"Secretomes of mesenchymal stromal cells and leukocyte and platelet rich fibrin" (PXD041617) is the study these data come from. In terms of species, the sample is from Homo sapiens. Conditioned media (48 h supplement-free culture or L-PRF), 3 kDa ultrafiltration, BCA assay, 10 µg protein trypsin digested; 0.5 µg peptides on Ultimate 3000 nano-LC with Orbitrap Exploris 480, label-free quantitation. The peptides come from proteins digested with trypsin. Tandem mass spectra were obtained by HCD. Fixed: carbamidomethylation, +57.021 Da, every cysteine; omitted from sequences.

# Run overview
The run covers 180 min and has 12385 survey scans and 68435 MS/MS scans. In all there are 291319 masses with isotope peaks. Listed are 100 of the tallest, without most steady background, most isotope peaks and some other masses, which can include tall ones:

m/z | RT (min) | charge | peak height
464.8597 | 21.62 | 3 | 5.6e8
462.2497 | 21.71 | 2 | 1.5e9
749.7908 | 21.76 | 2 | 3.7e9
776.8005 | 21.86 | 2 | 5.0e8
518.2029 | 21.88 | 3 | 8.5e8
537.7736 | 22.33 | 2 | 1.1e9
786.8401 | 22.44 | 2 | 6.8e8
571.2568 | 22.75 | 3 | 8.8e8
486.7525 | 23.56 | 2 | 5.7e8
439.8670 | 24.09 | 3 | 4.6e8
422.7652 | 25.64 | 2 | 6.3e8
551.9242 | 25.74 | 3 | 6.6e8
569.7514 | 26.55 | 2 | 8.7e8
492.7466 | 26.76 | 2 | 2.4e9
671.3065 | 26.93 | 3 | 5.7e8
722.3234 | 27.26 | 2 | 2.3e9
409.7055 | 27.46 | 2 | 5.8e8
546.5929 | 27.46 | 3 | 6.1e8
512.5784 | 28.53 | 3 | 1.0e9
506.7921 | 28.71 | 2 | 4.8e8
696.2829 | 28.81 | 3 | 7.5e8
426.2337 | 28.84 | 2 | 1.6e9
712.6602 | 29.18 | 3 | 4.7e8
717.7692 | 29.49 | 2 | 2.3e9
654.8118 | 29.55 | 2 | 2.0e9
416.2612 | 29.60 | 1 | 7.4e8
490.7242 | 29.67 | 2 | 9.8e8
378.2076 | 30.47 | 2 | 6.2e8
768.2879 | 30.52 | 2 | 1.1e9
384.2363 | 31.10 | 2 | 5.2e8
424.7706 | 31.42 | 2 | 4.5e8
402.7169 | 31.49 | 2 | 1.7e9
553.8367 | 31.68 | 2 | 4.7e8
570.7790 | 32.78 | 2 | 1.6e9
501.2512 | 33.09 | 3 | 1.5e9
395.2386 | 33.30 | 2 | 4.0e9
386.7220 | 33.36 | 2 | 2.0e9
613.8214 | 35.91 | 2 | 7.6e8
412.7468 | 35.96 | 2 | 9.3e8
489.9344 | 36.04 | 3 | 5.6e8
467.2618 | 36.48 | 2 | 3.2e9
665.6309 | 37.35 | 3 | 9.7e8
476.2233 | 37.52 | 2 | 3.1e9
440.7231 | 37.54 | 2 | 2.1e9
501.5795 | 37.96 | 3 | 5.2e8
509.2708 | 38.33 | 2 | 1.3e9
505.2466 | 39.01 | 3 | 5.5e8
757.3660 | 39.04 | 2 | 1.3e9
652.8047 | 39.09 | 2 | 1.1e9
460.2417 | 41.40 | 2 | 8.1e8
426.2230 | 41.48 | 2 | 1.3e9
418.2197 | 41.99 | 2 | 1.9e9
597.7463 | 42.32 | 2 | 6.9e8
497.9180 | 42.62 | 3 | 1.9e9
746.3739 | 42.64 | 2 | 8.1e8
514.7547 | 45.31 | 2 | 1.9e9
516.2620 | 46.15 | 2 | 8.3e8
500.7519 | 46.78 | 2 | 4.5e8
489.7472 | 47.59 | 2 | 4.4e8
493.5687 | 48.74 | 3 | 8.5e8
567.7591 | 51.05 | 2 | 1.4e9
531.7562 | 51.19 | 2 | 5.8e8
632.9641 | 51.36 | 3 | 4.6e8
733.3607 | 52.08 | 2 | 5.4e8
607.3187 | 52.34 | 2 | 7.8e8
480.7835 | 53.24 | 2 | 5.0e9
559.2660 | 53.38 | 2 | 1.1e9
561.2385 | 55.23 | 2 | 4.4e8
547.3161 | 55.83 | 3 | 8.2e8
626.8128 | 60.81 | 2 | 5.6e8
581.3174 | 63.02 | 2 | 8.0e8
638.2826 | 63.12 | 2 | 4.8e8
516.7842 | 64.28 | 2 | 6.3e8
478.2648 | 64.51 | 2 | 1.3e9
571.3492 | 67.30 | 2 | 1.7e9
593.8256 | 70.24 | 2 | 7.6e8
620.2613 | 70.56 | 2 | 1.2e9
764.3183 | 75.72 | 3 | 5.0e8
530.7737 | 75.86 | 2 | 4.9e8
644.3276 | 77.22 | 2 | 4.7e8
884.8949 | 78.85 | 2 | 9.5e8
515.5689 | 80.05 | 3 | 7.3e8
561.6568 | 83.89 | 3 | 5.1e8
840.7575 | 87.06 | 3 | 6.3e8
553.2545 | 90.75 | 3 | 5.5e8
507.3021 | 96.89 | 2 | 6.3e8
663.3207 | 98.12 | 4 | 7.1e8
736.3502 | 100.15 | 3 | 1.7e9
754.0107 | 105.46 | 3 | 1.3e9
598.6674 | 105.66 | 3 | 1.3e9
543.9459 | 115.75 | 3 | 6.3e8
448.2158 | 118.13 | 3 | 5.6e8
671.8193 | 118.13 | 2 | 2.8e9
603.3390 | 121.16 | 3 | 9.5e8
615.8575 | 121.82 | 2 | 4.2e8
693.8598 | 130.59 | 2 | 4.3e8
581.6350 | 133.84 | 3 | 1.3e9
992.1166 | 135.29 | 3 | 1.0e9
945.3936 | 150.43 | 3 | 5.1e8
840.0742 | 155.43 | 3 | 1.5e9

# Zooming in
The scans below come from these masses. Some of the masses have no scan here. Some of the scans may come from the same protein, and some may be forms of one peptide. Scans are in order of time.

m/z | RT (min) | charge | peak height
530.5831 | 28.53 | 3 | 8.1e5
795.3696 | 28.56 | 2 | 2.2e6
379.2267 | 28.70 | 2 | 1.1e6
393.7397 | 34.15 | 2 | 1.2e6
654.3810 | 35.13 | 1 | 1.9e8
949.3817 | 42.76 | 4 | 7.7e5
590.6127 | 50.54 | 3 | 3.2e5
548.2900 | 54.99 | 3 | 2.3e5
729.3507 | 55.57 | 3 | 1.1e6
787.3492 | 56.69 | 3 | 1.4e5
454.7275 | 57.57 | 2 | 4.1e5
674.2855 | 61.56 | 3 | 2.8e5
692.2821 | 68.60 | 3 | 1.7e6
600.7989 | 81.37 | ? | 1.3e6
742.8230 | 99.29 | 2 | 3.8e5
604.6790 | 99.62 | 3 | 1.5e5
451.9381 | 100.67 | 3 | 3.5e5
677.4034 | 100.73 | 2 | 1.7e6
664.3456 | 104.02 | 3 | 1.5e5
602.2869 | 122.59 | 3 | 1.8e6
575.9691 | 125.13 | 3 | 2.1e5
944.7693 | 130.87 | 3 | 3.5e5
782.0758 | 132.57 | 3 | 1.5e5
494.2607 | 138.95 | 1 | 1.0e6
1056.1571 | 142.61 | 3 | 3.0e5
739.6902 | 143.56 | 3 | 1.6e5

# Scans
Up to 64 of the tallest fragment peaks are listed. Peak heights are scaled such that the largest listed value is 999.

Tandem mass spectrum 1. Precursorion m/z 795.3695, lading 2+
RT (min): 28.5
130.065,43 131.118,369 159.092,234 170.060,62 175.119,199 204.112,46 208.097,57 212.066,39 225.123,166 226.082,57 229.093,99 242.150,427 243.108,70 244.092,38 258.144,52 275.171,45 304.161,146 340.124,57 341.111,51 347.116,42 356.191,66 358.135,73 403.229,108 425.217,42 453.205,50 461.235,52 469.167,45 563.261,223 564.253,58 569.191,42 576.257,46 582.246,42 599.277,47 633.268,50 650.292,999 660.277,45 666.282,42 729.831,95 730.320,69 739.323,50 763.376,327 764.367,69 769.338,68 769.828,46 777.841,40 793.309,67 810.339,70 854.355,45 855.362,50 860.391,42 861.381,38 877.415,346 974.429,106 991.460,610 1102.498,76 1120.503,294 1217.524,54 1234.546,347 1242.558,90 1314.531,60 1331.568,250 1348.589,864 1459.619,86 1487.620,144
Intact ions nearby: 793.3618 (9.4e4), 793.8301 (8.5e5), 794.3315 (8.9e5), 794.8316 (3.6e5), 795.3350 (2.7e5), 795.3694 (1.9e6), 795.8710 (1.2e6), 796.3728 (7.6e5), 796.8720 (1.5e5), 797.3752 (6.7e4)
Matches:
1. LQNNENNISCVER: firm
From: Complement factor H-related protein 1 (CFHR1, Q03591) (or a close relative)
Matched peaks:
650.292,y5
1348.589,y11
991.460,y8
242.150,b2
1234.546,y10
877.415,y7
763.376,y6
1120.503,y9
1331.568,y11-NH3
563.261,y4
175.119,y1
225.123,b2-NH3
304.161,y2
403.229,y3
974.429,y8-NH3
229.093,internal NN
1459.619,y12-NH3
1102.498,y9-H2O
358.135,internal NNE
243.108,internal QN
810.339,b7-NH3
730.320,y12-NH3++
356.191,b3
340.124,internal NNE-H2O
226.082,internal NE-H2O
1217.524,y10-NH3
633.268,y5-NH3
453.205,b4-NH3
599.277,b5
582.246,b5-NH3
860.391,y7-NH3
666.282,y11-NH3++
244.092,internal NE

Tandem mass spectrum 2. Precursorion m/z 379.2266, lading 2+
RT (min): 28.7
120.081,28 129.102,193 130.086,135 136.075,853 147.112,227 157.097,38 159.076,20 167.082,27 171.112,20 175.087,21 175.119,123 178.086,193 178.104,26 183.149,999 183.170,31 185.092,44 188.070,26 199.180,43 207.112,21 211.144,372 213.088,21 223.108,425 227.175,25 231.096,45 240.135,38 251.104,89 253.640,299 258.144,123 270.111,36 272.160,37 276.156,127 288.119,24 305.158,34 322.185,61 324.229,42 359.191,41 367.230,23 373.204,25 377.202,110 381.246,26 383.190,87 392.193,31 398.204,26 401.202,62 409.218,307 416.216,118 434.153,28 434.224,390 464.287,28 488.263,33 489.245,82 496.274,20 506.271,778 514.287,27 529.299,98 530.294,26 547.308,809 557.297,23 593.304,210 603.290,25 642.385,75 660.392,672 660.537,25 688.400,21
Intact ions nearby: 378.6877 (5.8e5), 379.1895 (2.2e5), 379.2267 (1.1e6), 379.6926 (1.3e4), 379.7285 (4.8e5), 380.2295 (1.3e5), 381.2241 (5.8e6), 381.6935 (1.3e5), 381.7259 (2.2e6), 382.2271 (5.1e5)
Matches:
1. PLLGTEK: firm
From: Prosaposin (PSAP, P07602)
Matched peaks:
183.149,a2
547.308,y5
660.392,y6
434.224,y4
211.144,b2
147.112,y1
129.102,y1-H2O
130.086,y1-NH3
276.156,y2
258.144,y2-H2O
416.216,y4-H2O
377.202,y3
529.299,y5-H2O
642.385,y6-H2O
401.202,internal LGTE
322.185,y6-NH3++
231.096,internal TE
199.180,internal LL-CO
324.229,b3
359.191,y3-H2O
272.160,internal LGT
270.111,internal GTE-H2O
464.287,b5-H2O
381.246,b4
227.175,internal LL
288.119,internal GTE
213.088,internal TE-H2O
159.076,internal GT
171.112,internal LG

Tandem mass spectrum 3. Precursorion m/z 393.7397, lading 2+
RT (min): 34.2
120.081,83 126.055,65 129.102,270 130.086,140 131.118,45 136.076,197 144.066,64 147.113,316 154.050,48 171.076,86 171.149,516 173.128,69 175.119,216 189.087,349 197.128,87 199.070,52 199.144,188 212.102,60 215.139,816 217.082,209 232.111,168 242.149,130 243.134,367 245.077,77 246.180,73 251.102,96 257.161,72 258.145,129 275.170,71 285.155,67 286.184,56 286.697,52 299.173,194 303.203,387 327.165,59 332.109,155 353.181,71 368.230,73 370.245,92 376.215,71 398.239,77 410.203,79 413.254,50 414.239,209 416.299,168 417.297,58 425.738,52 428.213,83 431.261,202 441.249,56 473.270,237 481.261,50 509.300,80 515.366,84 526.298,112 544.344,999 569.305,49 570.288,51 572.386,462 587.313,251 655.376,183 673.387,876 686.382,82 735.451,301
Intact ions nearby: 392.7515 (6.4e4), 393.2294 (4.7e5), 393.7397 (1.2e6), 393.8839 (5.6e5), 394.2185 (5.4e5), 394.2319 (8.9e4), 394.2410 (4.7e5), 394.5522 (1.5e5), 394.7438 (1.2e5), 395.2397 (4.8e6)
Matches:
1. LELQGVK: good
From: Glyoxalase domain-containing protein 4 (GLOD4, Q9HC38)
Matched peaks:
544.344,y5
673.387,y6
215.139,a2
303.203,y3
243.134,b2
147.113,y1
129.102,y1-H2O
414.239,y4-NH3
431.261,y4
299.173,internal LQG
655.376,y6-H2O
130.086,y1-NH3
242.149,internal LQ
428.213,internal ELQG
398.239,internal LQGV
246.180,y2
285.155,internal QGV

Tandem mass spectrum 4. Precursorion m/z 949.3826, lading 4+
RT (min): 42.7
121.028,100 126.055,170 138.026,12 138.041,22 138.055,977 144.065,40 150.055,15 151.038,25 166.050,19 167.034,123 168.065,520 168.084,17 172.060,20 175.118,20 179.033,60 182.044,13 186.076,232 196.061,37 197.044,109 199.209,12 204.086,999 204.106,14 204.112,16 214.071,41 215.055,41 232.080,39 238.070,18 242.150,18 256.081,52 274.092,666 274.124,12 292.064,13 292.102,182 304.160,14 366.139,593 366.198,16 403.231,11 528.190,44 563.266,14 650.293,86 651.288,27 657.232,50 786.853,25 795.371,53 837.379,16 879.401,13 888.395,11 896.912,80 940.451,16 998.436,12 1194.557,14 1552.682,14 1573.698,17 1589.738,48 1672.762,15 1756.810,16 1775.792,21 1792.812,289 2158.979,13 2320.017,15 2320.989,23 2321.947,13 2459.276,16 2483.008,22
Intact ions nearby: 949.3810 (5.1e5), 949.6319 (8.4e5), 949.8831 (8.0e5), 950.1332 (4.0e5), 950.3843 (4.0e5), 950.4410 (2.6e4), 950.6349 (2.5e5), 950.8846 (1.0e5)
Matches:
1. LQNNENN(+2204.77)ISCVER: good
From: Complement factor H-related protein 1 (CFHR1, Q03591) (or a close relative)
Matched peaks:
204.086,oxonium HexNAc
138.055,oxonium HexNAc fragment
274.092,oxonium NeuAc-H2O
366.139,oxonium HexHexNAc
168.065,oxonium HexNAc-2H2O
1792.812,Y1
186.076,oxonium HexNAc-H2O
292.102,oxonium NeuAc
650.293,y5
896.912,Y1++
795.371,Y0++
657.232,oxonium HexHexNAcNeuAc
1589.738,Y0
528.190,oxonium Hex2HexNAc
144.065,oxonium HexNAc fragment
175.118,y1
242.150,b2
940.451,b8
2320.017,Y4
563.266,y4
304.160,y2
998.436,Y2++
403.231,y3

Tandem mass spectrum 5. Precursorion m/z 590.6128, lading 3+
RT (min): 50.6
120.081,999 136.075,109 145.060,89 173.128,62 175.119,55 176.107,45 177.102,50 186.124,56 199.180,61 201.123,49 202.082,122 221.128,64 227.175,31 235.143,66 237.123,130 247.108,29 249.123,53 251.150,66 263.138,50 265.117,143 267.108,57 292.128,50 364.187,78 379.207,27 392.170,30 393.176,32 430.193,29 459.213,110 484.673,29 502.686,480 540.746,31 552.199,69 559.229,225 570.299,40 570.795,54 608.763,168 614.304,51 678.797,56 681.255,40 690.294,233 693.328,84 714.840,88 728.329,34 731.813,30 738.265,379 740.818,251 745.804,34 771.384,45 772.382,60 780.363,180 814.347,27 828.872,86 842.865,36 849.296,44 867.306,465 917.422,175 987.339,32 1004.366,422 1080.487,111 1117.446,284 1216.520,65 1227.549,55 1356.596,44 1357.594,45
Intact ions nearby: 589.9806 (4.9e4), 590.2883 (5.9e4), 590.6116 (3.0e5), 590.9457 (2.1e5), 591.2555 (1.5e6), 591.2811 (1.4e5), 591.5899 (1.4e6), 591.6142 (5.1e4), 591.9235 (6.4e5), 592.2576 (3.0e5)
Matches:
1. ISNVEFYHSGQEGFR: firm
From: Fibrocystin-L (PKHD1L1, Q86WI1)
Matched peaks:
120.081,Imm-F
780.363,y7
917.422,y8
1080.487,y9
459.213,y8++
136.075,Imm-Y
828.872,y14++
693.328,y6
173.128,a2
678.797,y11++
175.119,y1
1227.549,y10
201.123,b2
1357.594,y11 isotope
1356.596,y11
728.329,y12++
540.746,y9++
430.193,internal SNVE
379.207,y3
Probable second peptide in the scan: SGFTYVLHEGECCGR, 3+, precursor 591.26. Ions: b2 145.060, b3 292.128, y3 392.170, b4 393.176, y4 552.199, y6 738.265, y7 867.306, y8 1004.366, y9 1117.446, y10 1216.520

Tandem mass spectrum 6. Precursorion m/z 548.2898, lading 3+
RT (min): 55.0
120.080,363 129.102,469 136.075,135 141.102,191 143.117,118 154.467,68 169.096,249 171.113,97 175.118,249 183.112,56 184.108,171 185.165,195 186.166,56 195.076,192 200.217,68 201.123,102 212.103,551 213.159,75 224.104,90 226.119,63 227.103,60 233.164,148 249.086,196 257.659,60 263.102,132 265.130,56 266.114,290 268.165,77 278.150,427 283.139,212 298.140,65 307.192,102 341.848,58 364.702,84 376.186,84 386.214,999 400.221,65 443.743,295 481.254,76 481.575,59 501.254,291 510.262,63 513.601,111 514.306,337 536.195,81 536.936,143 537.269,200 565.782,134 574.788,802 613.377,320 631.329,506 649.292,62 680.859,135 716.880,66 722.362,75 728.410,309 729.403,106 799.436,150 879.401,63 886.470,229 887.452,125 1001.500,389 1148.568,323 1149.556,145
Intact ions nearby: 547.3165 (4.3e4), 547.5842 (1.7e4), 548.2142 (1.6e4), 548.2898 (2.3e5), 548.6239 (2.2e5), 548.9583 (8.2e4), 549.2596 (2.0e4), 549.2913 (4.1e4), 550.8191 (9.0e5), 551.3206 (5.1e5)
Matches:
1. NPAVLFDSADVKPNR: firm
From: Fibrocystin-L (PKHD1L1, Q86WI1)
Matched peaks:
386.214,y3
574.788,y10++
212.103,b2
631.329,y11++
1001.500,y9
120.080,Imm-F
514.306,y4
1148.568,y10
613.377,y5
728.410,y6
443.743,y8++
501.254,y9++
266.114,b3-NH3
175.118,y1
169.096,internal PA
886.470,y8
283.139,b3
185.165,internal VL-CO
195.076,b2-NH3
141.102,internal PA-CO
184.108,a2
799.436,y7
680.859,y12++
565.782,y10-H2O++
263.102,internal FD
143.117,internal AV-CO
307.192,y5++
171.113,internal AV
364.702,y6++
376.186,internal LFD
268.165,internal PAV
213.159,internal VL
400.221,y7++
257.659,y4++
265.130,b3-H2O

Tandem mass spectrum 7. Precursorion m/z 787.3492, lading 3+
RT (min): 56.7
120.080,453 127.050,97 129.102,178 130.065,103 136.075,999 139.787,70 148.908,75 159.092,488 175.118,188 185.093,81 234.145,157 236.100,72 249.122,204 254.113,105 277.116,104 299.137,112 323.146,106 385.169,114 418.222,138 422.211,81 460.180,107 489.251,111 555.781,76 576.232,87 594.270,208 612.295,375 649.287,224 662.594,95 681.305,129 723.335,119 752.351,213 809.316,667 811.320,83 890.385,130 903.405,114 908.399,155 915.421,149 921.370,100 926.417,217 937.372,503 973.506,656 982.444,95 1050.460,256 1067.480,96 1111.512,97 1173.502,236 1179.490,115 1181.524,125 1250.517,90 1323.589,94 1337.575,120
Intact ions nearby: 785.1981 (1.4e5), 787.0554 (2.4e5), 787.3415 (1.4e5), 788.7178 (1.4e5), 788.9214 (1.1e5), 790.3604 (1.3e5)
Matches:
1. GQHVCVASSPSAELQCCAGWR: firm
From: Scavenger receptor class F member 1 (SCARF1, Q14162)
Matched peaks:
809.316,y6
937.372,y7
159.092,Imm-W
1050.460,y8
649.287,y5
926.417,b9
752.351,b7
175.118,y1
908.399,b9-H2O
418.222,y3
681.305,b6
1181.524,b12
1337.575,y11
1179.490,y9
385.169,internal PSAE
489.251,y4
323.146,b3
1250.517,y10
185.093,internal SP
422.211,b4

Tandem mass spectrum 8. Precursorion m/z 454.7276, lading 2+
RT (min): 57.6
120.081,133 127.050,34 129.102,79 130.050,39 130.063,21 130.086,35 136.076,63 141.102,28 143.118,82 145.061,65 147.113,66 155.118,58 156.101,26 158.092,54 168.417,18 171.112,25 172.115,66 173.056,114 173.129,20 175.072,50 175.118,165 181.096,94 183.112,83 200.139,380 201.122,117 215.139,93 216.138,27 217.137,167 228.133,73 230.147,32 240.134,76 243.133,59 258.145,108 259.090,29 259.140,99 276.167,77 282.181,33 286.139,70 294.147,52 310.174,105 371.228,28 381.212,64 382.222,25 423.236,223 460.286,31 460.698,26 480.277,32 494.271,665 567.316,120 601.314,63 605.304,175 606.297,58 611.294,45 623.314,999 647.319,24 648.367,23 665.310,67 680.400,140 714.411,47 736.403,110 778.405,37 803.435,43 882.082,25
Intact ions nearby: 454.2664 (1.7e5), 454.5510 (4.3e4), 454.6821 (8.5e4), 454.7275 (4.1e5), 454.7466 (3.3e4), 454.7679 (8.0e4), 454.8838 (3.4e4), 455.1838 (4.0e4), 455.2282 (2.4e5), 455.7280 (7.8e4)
Matches:
1. DGLEAFTR: firm
From: Regulator of G-protein signaling 18 (RGS18, Q9NS28)
Matched peaks:
623.314,y5
494.271,y4
423.236,y3
605.304,y5-H2O
175.118,y1
120.081,Imm-F
173.056,b2
736.403,y6
258.145,a3
259.140,y2-NH3
215.139,internal LE-CO
143.118,internal GL-CO
276.167,y2
286.139,b3
145.061,a2
243.133,internal LE
158.092,y1-NH3
171.112,internal GL

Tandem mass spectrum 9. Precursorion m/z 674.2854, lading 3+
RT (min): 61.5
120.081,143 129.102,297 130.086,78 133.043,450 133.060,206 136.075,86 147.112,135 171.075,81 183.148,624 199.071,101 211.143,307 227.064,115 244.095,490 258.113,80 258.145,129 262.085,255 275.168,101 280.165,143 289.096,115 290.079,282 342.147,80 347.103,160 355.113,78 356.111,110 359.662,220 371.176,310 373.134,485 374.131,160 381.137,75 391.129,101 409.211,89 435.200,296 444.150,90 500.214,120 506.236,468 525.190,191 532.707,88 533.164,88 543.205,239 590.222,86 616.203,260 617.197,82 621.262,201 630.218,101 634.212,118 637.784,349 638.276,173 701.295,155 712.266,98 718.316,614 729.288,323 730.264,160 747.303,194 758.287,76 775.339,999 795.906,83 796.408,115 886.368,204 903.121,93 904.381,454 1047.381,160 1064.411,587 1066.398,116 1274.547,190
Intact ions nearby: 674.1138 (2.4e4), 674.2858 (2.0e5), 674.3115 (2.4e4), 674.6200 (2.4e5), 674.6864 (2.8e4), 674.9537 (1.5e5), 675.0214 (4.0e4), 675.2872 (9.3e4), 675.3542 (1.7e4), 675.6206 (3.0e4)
Matches:
1. DQECTIPICEGPDACQK: firm
From: Scavenger receptor class F member 1 (SCARF1, Q14162)
Matched peaks:
775.339,y7
183.148,internal IP-CO
718.316,y6
1064.411,y9
244.095,b2
373.134,b3
506.236,y4
904.381,y8
133.043,Imm-C(cam)
729.288,b6-H2O
371.176,internal PIC
211.143,internal IP
129.102,y1-H2O
435.200,y3
290.079,internal EC
616.203,b5-H2O
262.085,internal CT
359.662,y6++
886.368,y8-H2O
621.262,y5
747.303,b6
1274.547,y11
347.103,internal CEG
730.264,b6-NH3
1047.381,y9-NH3
701.295,y6-NH3
147.112,y1
258.145,y2-NH3
500.214,internal PICE
634.212,b5
227.064,b2-NH3
289.096,internal CQ
356.111,b3-NH3
275.168,y2
391.129,internal ECT
444.150,internal CEGP
532.707,y9++
533.164,b4
130.086,y1-NH3

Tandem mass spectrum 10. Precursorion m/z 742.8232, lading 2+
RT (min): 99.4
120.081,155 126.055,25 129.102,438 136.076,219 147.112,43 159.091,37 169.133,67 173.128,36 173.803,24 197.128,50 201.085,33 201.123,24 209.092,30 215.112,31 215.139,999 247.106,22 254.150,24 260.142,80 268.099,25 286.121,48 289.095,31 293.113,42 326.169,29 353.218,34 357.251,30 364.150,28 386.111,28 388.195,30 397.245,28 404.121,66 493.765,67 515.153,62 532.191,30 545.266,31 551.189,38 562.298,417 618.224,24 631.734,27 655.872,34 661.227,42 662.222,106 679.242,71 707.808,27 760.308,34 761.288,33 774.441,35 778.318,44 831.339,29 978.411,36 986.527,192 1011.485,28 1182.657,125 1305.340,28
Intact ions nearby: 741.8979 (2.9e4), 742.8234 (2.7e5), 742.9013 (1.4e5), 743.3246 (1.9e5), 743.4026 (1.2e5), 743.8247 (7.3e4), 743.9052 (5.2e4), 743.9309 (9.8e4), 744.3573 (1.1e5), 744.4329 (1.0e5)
Matches:
1. QCDQFVAEYEPV: firm
From: Prosaposin (PSAP, P07602)
Matched peaks:
215.139,y2
136.076,Imm-Y
120.081,Imm-F
662.222,b5-NH3
679.242,b5
404.121,b3
515.153,b4-NH3
197.128,y2-H2O
778.318,b6
293.113,internal EY
661.227,b5-H2O
551.189,internal CDQF
978.411,b8
760.308,b6-H2O
201.085,internal AE
761.288,b6-NH3
289.095,b2
532.191,b4
831.339,b7-H2O
326.169,y3-H2O
386.111,b3-H2O
364.150,internal AEY

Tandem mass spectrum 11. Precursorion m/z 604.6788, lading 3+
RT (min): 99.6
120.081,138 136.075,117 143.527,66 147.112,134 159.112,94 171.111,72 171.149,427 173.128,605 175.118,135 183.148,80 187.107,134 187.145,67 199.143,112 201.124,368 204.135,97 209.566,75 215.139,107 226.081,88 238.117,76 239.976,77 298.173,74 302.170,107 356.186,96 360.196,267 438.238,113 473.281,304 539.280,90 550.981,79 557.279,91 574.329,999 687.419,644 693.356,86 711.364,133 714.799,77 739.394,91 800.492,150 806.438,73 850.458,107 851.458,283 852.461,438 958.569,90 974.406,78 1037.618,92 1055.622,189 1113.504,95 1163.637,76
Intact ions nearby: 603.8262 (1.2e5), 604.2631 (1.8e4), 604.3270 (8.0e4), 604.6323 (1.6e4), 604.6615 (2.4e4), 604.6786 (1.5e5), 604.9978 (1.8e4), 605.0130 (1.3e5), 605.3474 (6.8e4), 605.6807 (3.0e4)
Matches:
1. SITPLSGTPGTLITIQGR: firm
From: Fibrocystin-L (PKHD1L1, Q86WI1)
Matched peaks:
574.329,y5
687.419,y6
173.128,a2
201.124,b2
473.281,y4
360.196,y3
1055.622,y10
800.492,y7
175.118,y1
215.139,internal IT
302.170,b3
1037.618,y10-H2O
739.394,b8-H2O
958.569,y9
298.173,internal PLS
187.145,internal IT-CO

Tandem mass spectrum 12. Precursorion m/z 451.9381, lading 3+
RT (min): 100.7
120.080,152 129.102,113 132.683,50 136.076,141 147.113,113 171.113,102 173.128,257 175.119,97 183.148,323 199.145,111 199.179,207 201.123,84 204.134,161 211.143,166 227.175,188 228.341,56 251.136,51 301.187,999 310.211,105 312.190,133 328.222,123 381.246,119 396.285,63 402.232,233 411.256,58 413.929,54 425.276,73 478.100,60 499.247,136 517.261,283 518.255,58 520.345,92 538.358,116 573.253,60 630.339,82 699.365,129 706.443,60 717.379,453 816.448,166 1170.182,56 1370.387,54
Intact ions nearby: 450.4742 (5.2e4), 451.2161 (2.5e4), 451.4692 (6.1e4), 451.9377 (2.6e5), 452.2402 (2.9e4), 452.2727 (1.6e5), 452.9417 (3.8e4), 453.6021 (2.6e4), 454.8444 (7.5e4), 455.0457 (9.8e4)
Matches:
1. ILTPLVSLDTPGK: firm
From: Glyoxalase domain-containing protein 4 (GLOD4, Q9HC38)
Matched peaks:
301.187,y3
717.379,y7
183.148,internal PL-CO
517.261,y5
173.128,internal SL-CO
402.232,y4
199.179,a2
227.175,b2
816.448,y8
211.143,internal PL
204.134,y2
499.247,y5-H2O
312.190,internal LTP
699.365,y7-H2O
328.222,b3
538.358,b5
129.102,y1-H2O
147.113,y1
310.211,b3-H2O
520.345,b5-H2O
201.123,internal SL
630.339,y6
425.276,b4
706.443,b7-H2O

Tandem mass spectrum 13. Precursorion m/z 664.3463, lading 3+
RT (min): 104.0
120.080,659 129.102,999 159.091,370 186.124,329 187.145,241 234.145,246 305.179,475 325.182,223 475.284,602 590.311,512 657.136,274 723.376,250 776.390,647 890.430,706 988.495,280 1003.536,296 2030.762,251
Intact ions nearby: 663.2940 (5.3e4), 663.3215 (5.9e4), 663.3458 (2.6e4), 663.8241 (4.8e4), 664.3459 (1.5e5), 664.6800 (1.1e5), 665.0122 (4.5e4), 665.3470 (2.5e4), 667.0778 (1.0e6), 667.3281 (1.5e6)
Matches:
1. GKPNLETFTLNWDGIASK: good
From: Fibrocystin-L (PKHD1L1, Q86WI1)
Matched peaks:
129.102,y1-H2O
890.430,y8
120.080,Imm-F
776.390,y7
475.284,y5
590.311,y6
305.179,y3
159.091,Imm-W
186.124,b2
1003.536,y9
988.495,b9
723.376,b7-NH3
234.145,y2
325.182,internal PNL

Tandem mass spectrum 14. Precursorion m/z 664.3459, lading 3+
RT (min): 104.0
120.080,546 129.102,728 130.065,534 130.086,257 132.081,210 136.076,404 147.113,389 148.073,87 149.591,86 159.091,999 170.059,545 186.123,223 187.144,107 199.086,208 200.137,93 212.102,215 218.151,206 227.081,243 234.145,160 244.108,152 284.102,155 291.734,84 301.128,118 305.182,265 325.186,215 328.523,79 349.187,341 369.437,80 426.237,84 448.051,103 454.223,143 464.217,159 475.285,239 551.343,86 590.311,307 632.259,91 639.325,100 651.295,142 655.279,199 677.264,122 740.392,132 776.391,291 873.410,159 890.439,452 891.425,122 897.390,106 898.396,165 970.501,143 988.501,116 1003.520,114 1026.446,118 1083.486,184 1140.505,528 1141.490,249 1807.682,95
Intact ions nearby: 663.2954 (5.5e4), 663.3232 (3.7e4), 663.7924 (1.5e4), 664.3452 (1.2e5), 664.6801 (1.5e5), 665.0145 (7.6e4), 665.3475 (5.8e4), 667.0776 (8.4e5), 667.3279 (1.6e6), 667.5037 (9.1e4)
Same precursor as scan 13 and at about the same time. The peaks in common include that scan's b9, y2, y3, y5, y6, y7, y8 and y9.
Matches:
1. GKPNLETFTLNWDGIASK: firm
From: Fibrocystin-L (PKHD1L1, Q86WI1)
Matched peaks:
159.091,Imm-W
129.102,y1-H2O
120.080,Imm-F
890.439,y8
147.113,y1
590.311,y6
776.391,y7
305.182,y3
130.086,y1-NH3
475.285,y5
186.123,b2
325.186,internal PNL
234.145,y2
873.410,y8-NH3
970.501,b9-H2O
740.392,b7
988.501,b9
1003.520,y9

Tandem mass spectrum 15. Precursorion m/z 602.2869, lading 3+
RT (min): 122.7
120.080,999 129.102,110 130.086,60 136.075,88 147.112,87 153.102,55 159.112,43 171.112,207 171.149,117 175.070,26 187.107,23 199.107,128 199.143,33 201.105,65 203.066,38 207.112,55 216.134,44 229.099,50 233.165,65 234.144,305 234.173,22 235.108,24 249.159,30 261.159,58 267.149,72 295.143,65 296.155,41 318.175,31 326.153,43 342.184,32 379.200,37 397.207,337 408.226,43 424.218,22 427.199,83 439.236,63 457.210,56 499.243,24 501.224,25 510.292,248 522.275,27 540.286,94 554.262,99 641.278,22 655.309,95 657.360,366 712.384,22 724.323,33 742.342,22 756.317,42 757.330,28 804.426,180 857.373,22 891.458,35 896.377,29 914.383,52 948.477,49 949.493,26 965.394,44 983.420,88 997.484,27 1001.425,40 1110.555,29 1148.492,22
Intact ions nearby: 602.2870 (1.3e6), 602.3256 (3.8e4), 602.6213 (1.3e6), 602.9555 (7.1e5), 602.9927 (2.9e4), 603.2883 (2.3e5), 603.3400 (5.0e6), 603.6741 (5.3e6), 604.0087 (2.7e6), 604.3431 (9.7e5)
Matches: no reliable match

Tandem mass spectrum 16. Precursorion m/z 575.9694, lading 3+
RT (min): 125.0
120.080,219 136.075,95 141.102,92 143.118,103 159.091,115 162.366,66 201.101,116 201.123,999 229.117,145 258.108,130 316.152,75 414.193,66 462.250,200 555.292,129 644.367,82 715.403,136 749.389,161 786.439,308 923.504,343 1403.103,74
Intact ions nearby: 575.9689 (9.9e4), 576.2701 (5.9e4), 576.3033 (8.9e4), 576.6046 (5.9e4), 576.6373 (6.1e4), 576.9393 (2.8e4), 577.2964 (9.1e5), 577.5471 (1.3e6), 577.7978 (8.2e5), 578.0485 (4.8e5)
Matches:
1. DLSSTLWHAAIEINR: firm
From: Fibrocystin-L (PKHD1L1, Q86WI1)
Matched peaks:
201.123,a2
923.504,y8
786.439,y7
462.250,y8++
749.389,y13++
229.117,b2
715.403,y6
555.292,y9++
159.091,Imm-W
644.367,y5
316.152,b3

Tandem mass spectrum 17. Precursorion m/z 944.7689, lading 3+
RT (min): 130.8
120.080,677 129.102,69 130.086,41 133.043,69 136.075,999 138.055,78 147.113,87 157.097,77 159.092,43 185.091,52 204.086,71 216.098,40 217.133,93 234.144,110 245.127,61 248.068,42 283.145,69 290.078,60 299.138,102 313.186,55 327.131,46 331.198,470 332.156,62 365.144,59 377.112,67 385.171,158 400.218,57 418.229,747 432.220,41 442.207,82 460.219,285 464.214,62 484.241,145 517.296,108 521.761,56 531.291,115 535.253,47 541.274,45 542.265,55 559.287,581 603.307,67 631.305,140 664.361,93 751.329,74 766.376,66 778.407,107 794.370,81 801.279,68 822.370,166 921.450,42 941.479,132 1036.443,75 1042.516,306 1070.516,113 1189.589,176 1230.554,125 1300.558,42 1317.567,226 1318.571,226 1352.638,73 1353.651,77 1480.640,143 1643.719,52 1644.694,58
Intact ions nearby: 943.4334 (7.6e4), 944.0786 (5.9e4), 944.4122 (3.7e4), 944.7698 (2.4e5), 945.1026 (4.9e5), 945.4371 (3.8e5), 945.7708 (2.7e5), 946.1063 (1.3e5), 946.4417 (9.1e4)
Matches:
1. PFSQVPTGEVFYYSCEYNFVSPSK: firm
From: Complement factor H-related protein 1 (CFHR1, Q03591) (or a close relative)
Matched peaks:
136.075,Imm-Y
418.229,y4
120.080,Imm-F
559.287,b5
331.198,y3
1042.516,b10
460.219,b4
1318.571,y11 isotope
1317.567,y11
1189.589,b11
822.370,y13++
385.171,internal PTGE
484.241,internal PTGEV
1480.640,y12
631.305,internal PTGEVF
941.479,y8
1230.554,y10
531.291,a5
1070.516,y9
234.144,y2
517.296,y5
778.407,y7
299.138,internal YY-CO
217.133,a2
664.361,y6
147.113,y1
442.207,b4-H2O
1353.651,b12 isotope
157.097,y3-H2O++
1352.638,b12
129.102,y1-H2O
133.043,Imm-C(cam)
377.112,internal SCE
332.156,b3
245.127,b2
290.078,internal CE
400.218,y4-H2O
313.186,y3-H2O
542.265,b5-NH3
1643.719,y13
185.091,internal SP
327.131,internal YY
541.274,b5-H2O
248.068,internal SC
1300.558,y11-NH3
130.086,y1-NH3
216.098,internal SQ

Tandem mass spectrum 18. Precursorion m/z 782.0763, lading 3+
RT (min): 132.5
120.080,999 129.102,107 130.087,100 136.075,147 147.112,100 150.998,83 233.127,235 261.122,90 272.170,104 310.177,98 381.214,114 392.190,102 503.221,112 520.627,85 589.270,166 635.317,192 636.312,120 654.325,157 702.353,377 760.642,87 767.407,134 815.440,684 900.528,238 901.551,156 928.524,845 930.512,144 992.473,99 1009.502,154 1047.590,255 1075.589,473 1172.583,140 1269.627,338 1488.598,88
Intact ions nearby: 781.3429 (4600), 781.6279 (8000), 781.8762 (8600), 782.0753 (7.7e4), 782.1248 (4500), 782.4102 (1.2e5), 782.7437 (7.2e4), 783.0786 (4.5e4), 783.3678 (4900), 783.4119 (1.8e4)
Matches:
1. RPYGDILLFPYNQLCLAYK: firm
From: Fibrocystin-L (PKHD1L1, Q86WI1)
Matched peaks:
120.080,Imm-F
928.524,b8
815.440,b7
1075.589,b9
702.353,b6
1269.627,y10
1047.590,a9
900.528,a8
233.127,internal PY-CO
635.317,y10++
589.270,b5
654.325,y5
1009.502,y8
136.075,Imm-Y
1172.583,y9
767.407,y6
381.214,y3
503.221,internal PYNQ
129.102,y1-H2O
130.087,y1-NH3
147.112,y1
992.473,y8-NH3
310.177,y2
261.122,internal PY

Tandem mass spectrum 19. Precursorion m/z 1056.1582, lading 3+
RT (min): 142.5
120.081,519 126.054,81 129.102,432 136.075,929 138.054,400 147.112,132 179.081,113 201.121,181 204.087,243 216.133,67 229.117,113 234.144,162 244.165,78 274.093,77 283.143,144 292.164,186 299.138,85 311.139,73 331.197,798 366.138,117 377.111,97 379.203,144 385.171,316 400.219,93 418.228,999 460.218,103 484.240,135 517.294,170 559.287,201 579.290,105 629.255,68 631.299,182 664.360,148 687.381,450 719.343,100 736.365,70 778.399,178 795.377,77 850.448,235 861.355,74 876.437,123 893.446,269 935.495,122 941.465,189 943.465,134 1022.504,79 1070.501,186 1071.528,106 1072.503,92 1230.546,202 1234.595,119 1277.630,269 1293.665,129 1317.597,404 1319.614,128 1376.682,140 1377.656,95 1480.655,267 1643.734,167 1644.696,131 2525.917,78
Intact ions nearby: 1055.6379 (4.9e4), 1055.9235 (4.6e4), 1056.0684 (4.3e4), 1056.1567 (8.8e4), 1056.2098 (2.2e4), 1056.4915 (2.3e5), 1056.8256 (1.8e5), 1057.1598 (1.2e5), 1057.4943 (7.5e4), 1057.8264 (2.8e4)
Matches: no reliable match

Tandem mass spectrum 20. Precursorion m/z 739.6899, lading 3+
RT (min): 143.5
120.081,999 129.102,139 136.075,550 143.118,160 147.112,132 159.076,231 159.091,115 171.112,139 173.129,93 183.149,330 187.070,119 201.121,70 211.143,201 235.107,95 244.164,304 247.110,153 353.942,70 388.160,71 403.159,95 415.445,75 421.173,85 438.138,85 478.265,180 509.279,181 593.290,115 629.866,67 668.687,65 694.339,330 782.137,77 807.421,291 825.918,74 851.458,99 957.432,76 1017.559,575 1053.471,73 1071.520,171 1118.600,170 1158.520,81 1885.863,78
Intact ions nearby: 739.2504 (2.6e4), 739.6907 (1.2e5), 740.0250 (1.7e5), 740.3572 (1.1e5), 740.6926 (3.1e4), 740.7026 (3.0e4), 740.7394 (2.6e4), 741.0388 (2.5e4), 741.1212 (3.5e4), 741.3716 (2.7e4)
Matches:
1. DAFSYNCLQTPIITDFSPK: firm
From: Fibrocystin-L (PKHD1L1, Q86WI1)
Matched peaks:
120.081,Imm-F
1017.559,y9
136.075,Imm-Y
694.339,y6
183.149,internal PI-CO
244.164,y2
807.421,y7
159.076,a2
211.143,internal PI
509.279,y9++
478.265,y4
1118.600,y10
129.102,y1-H2O
147.112,y1
187.070,b2
593.290,y5
403.159,b4-H2O
235.107,internal FS
421.173,b4
388.160,internal NCL

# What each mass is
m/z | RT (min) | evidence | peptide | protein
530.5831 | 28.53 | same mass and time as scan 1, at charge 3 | LQNNENNISCVER | CFHR1 (or a close relative)
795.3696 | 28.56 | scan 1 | LQNNENNISCVER | CFHR1 (or a close relative)
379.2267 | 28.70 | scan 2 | PLLGTEK | PSAP
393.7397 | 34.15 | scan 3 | LELQGVK | GLOD4
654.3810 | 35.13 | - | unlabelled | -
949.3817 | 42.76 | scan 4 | LQNNENN(+2204.77)ISCVER | CFHR1 (or a close relative)
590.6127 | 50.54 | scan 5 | ISNVEFYHSGQEGFR | PKHD1L1
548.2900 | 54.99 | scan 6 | NPAVLFDSADVKPNR | PKHD1L1
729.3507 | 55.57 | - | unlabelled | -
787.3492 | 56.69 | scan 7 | GQHVCVASSPSAELQCCAGWR | SCARF1
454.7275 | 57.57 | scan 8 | DGLEAFTR | RGS18
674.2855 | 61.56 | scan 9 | DQECTIPICEGPDACQK | SCARF1
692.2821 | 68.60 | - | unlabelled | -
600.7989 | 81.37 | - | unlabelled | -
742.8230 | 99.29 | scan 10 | QCDQFVAEYEPV | PSAP
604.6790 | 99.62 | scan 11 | SITPLSGTPGTLITIQGR | PKHD1L1
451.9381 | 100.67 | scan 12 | ILTPLVSLDTPGK | GLOD4
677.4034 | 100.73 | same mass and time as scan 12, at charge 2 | ILTPLVSLDTPGK | GLOD4
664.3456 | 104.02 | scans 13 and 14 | GKPNLETFTLNWDGIASK | PKHD1L1
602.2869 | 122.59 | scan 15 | unlabelled | -
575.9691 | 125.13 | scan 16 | DLSSTLWHAAIEINR | PKHD1L1
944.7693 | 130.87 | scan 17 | PFSQVPTGEVFYYSCEYNFVSPSK | CFHR1 (or a close relative)
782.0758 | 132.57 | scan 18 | RPYGDILLFPYNQLCLAYK | PKHD1L1
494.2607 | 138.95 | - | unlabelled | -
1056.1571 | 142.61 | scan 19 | unlabelled | -
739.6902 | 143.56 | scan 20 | DAFSYNCLQTPIITDFSPK | PKHD1L1

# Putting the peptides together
- Scans 1, 4 and 17: 2 peptides of Complement factor H-related protein 1 (CFHR1, Q03591). These scans cover residues 41-64 and 120-132 of its 330 residues. Each could also come from a close relative.
- Scans 2 and 10: 2 peptides of Prosaposin (PSAP, P07602). These scans cover residues 450-461 and 488-494 of its 524 residues.
- Scans 3 and 12: 2 peptides of Glyoxalase domain-containing protein 4 (GLOD4, Q9HC38). These scans cover residues 199-205 and 240-252 of its 313 residues.
- Scans 5, 6, 11, 13, 14, 16, 18 and 20: 7 peptides of Fibrocystin-L (PKHD1L1, Q86WI1). These scans cover residues 150-167, 630-647, 718-751, 1230-1248, 3298-3312 and 3401-3415 of its 4243 residues.
- Scans 7 and 9: 2 peptides of Scavenger receptor class F member 1 (SCARF1, Q14162). These scans cover residues 26-46 and 49-65 of its 830 residues.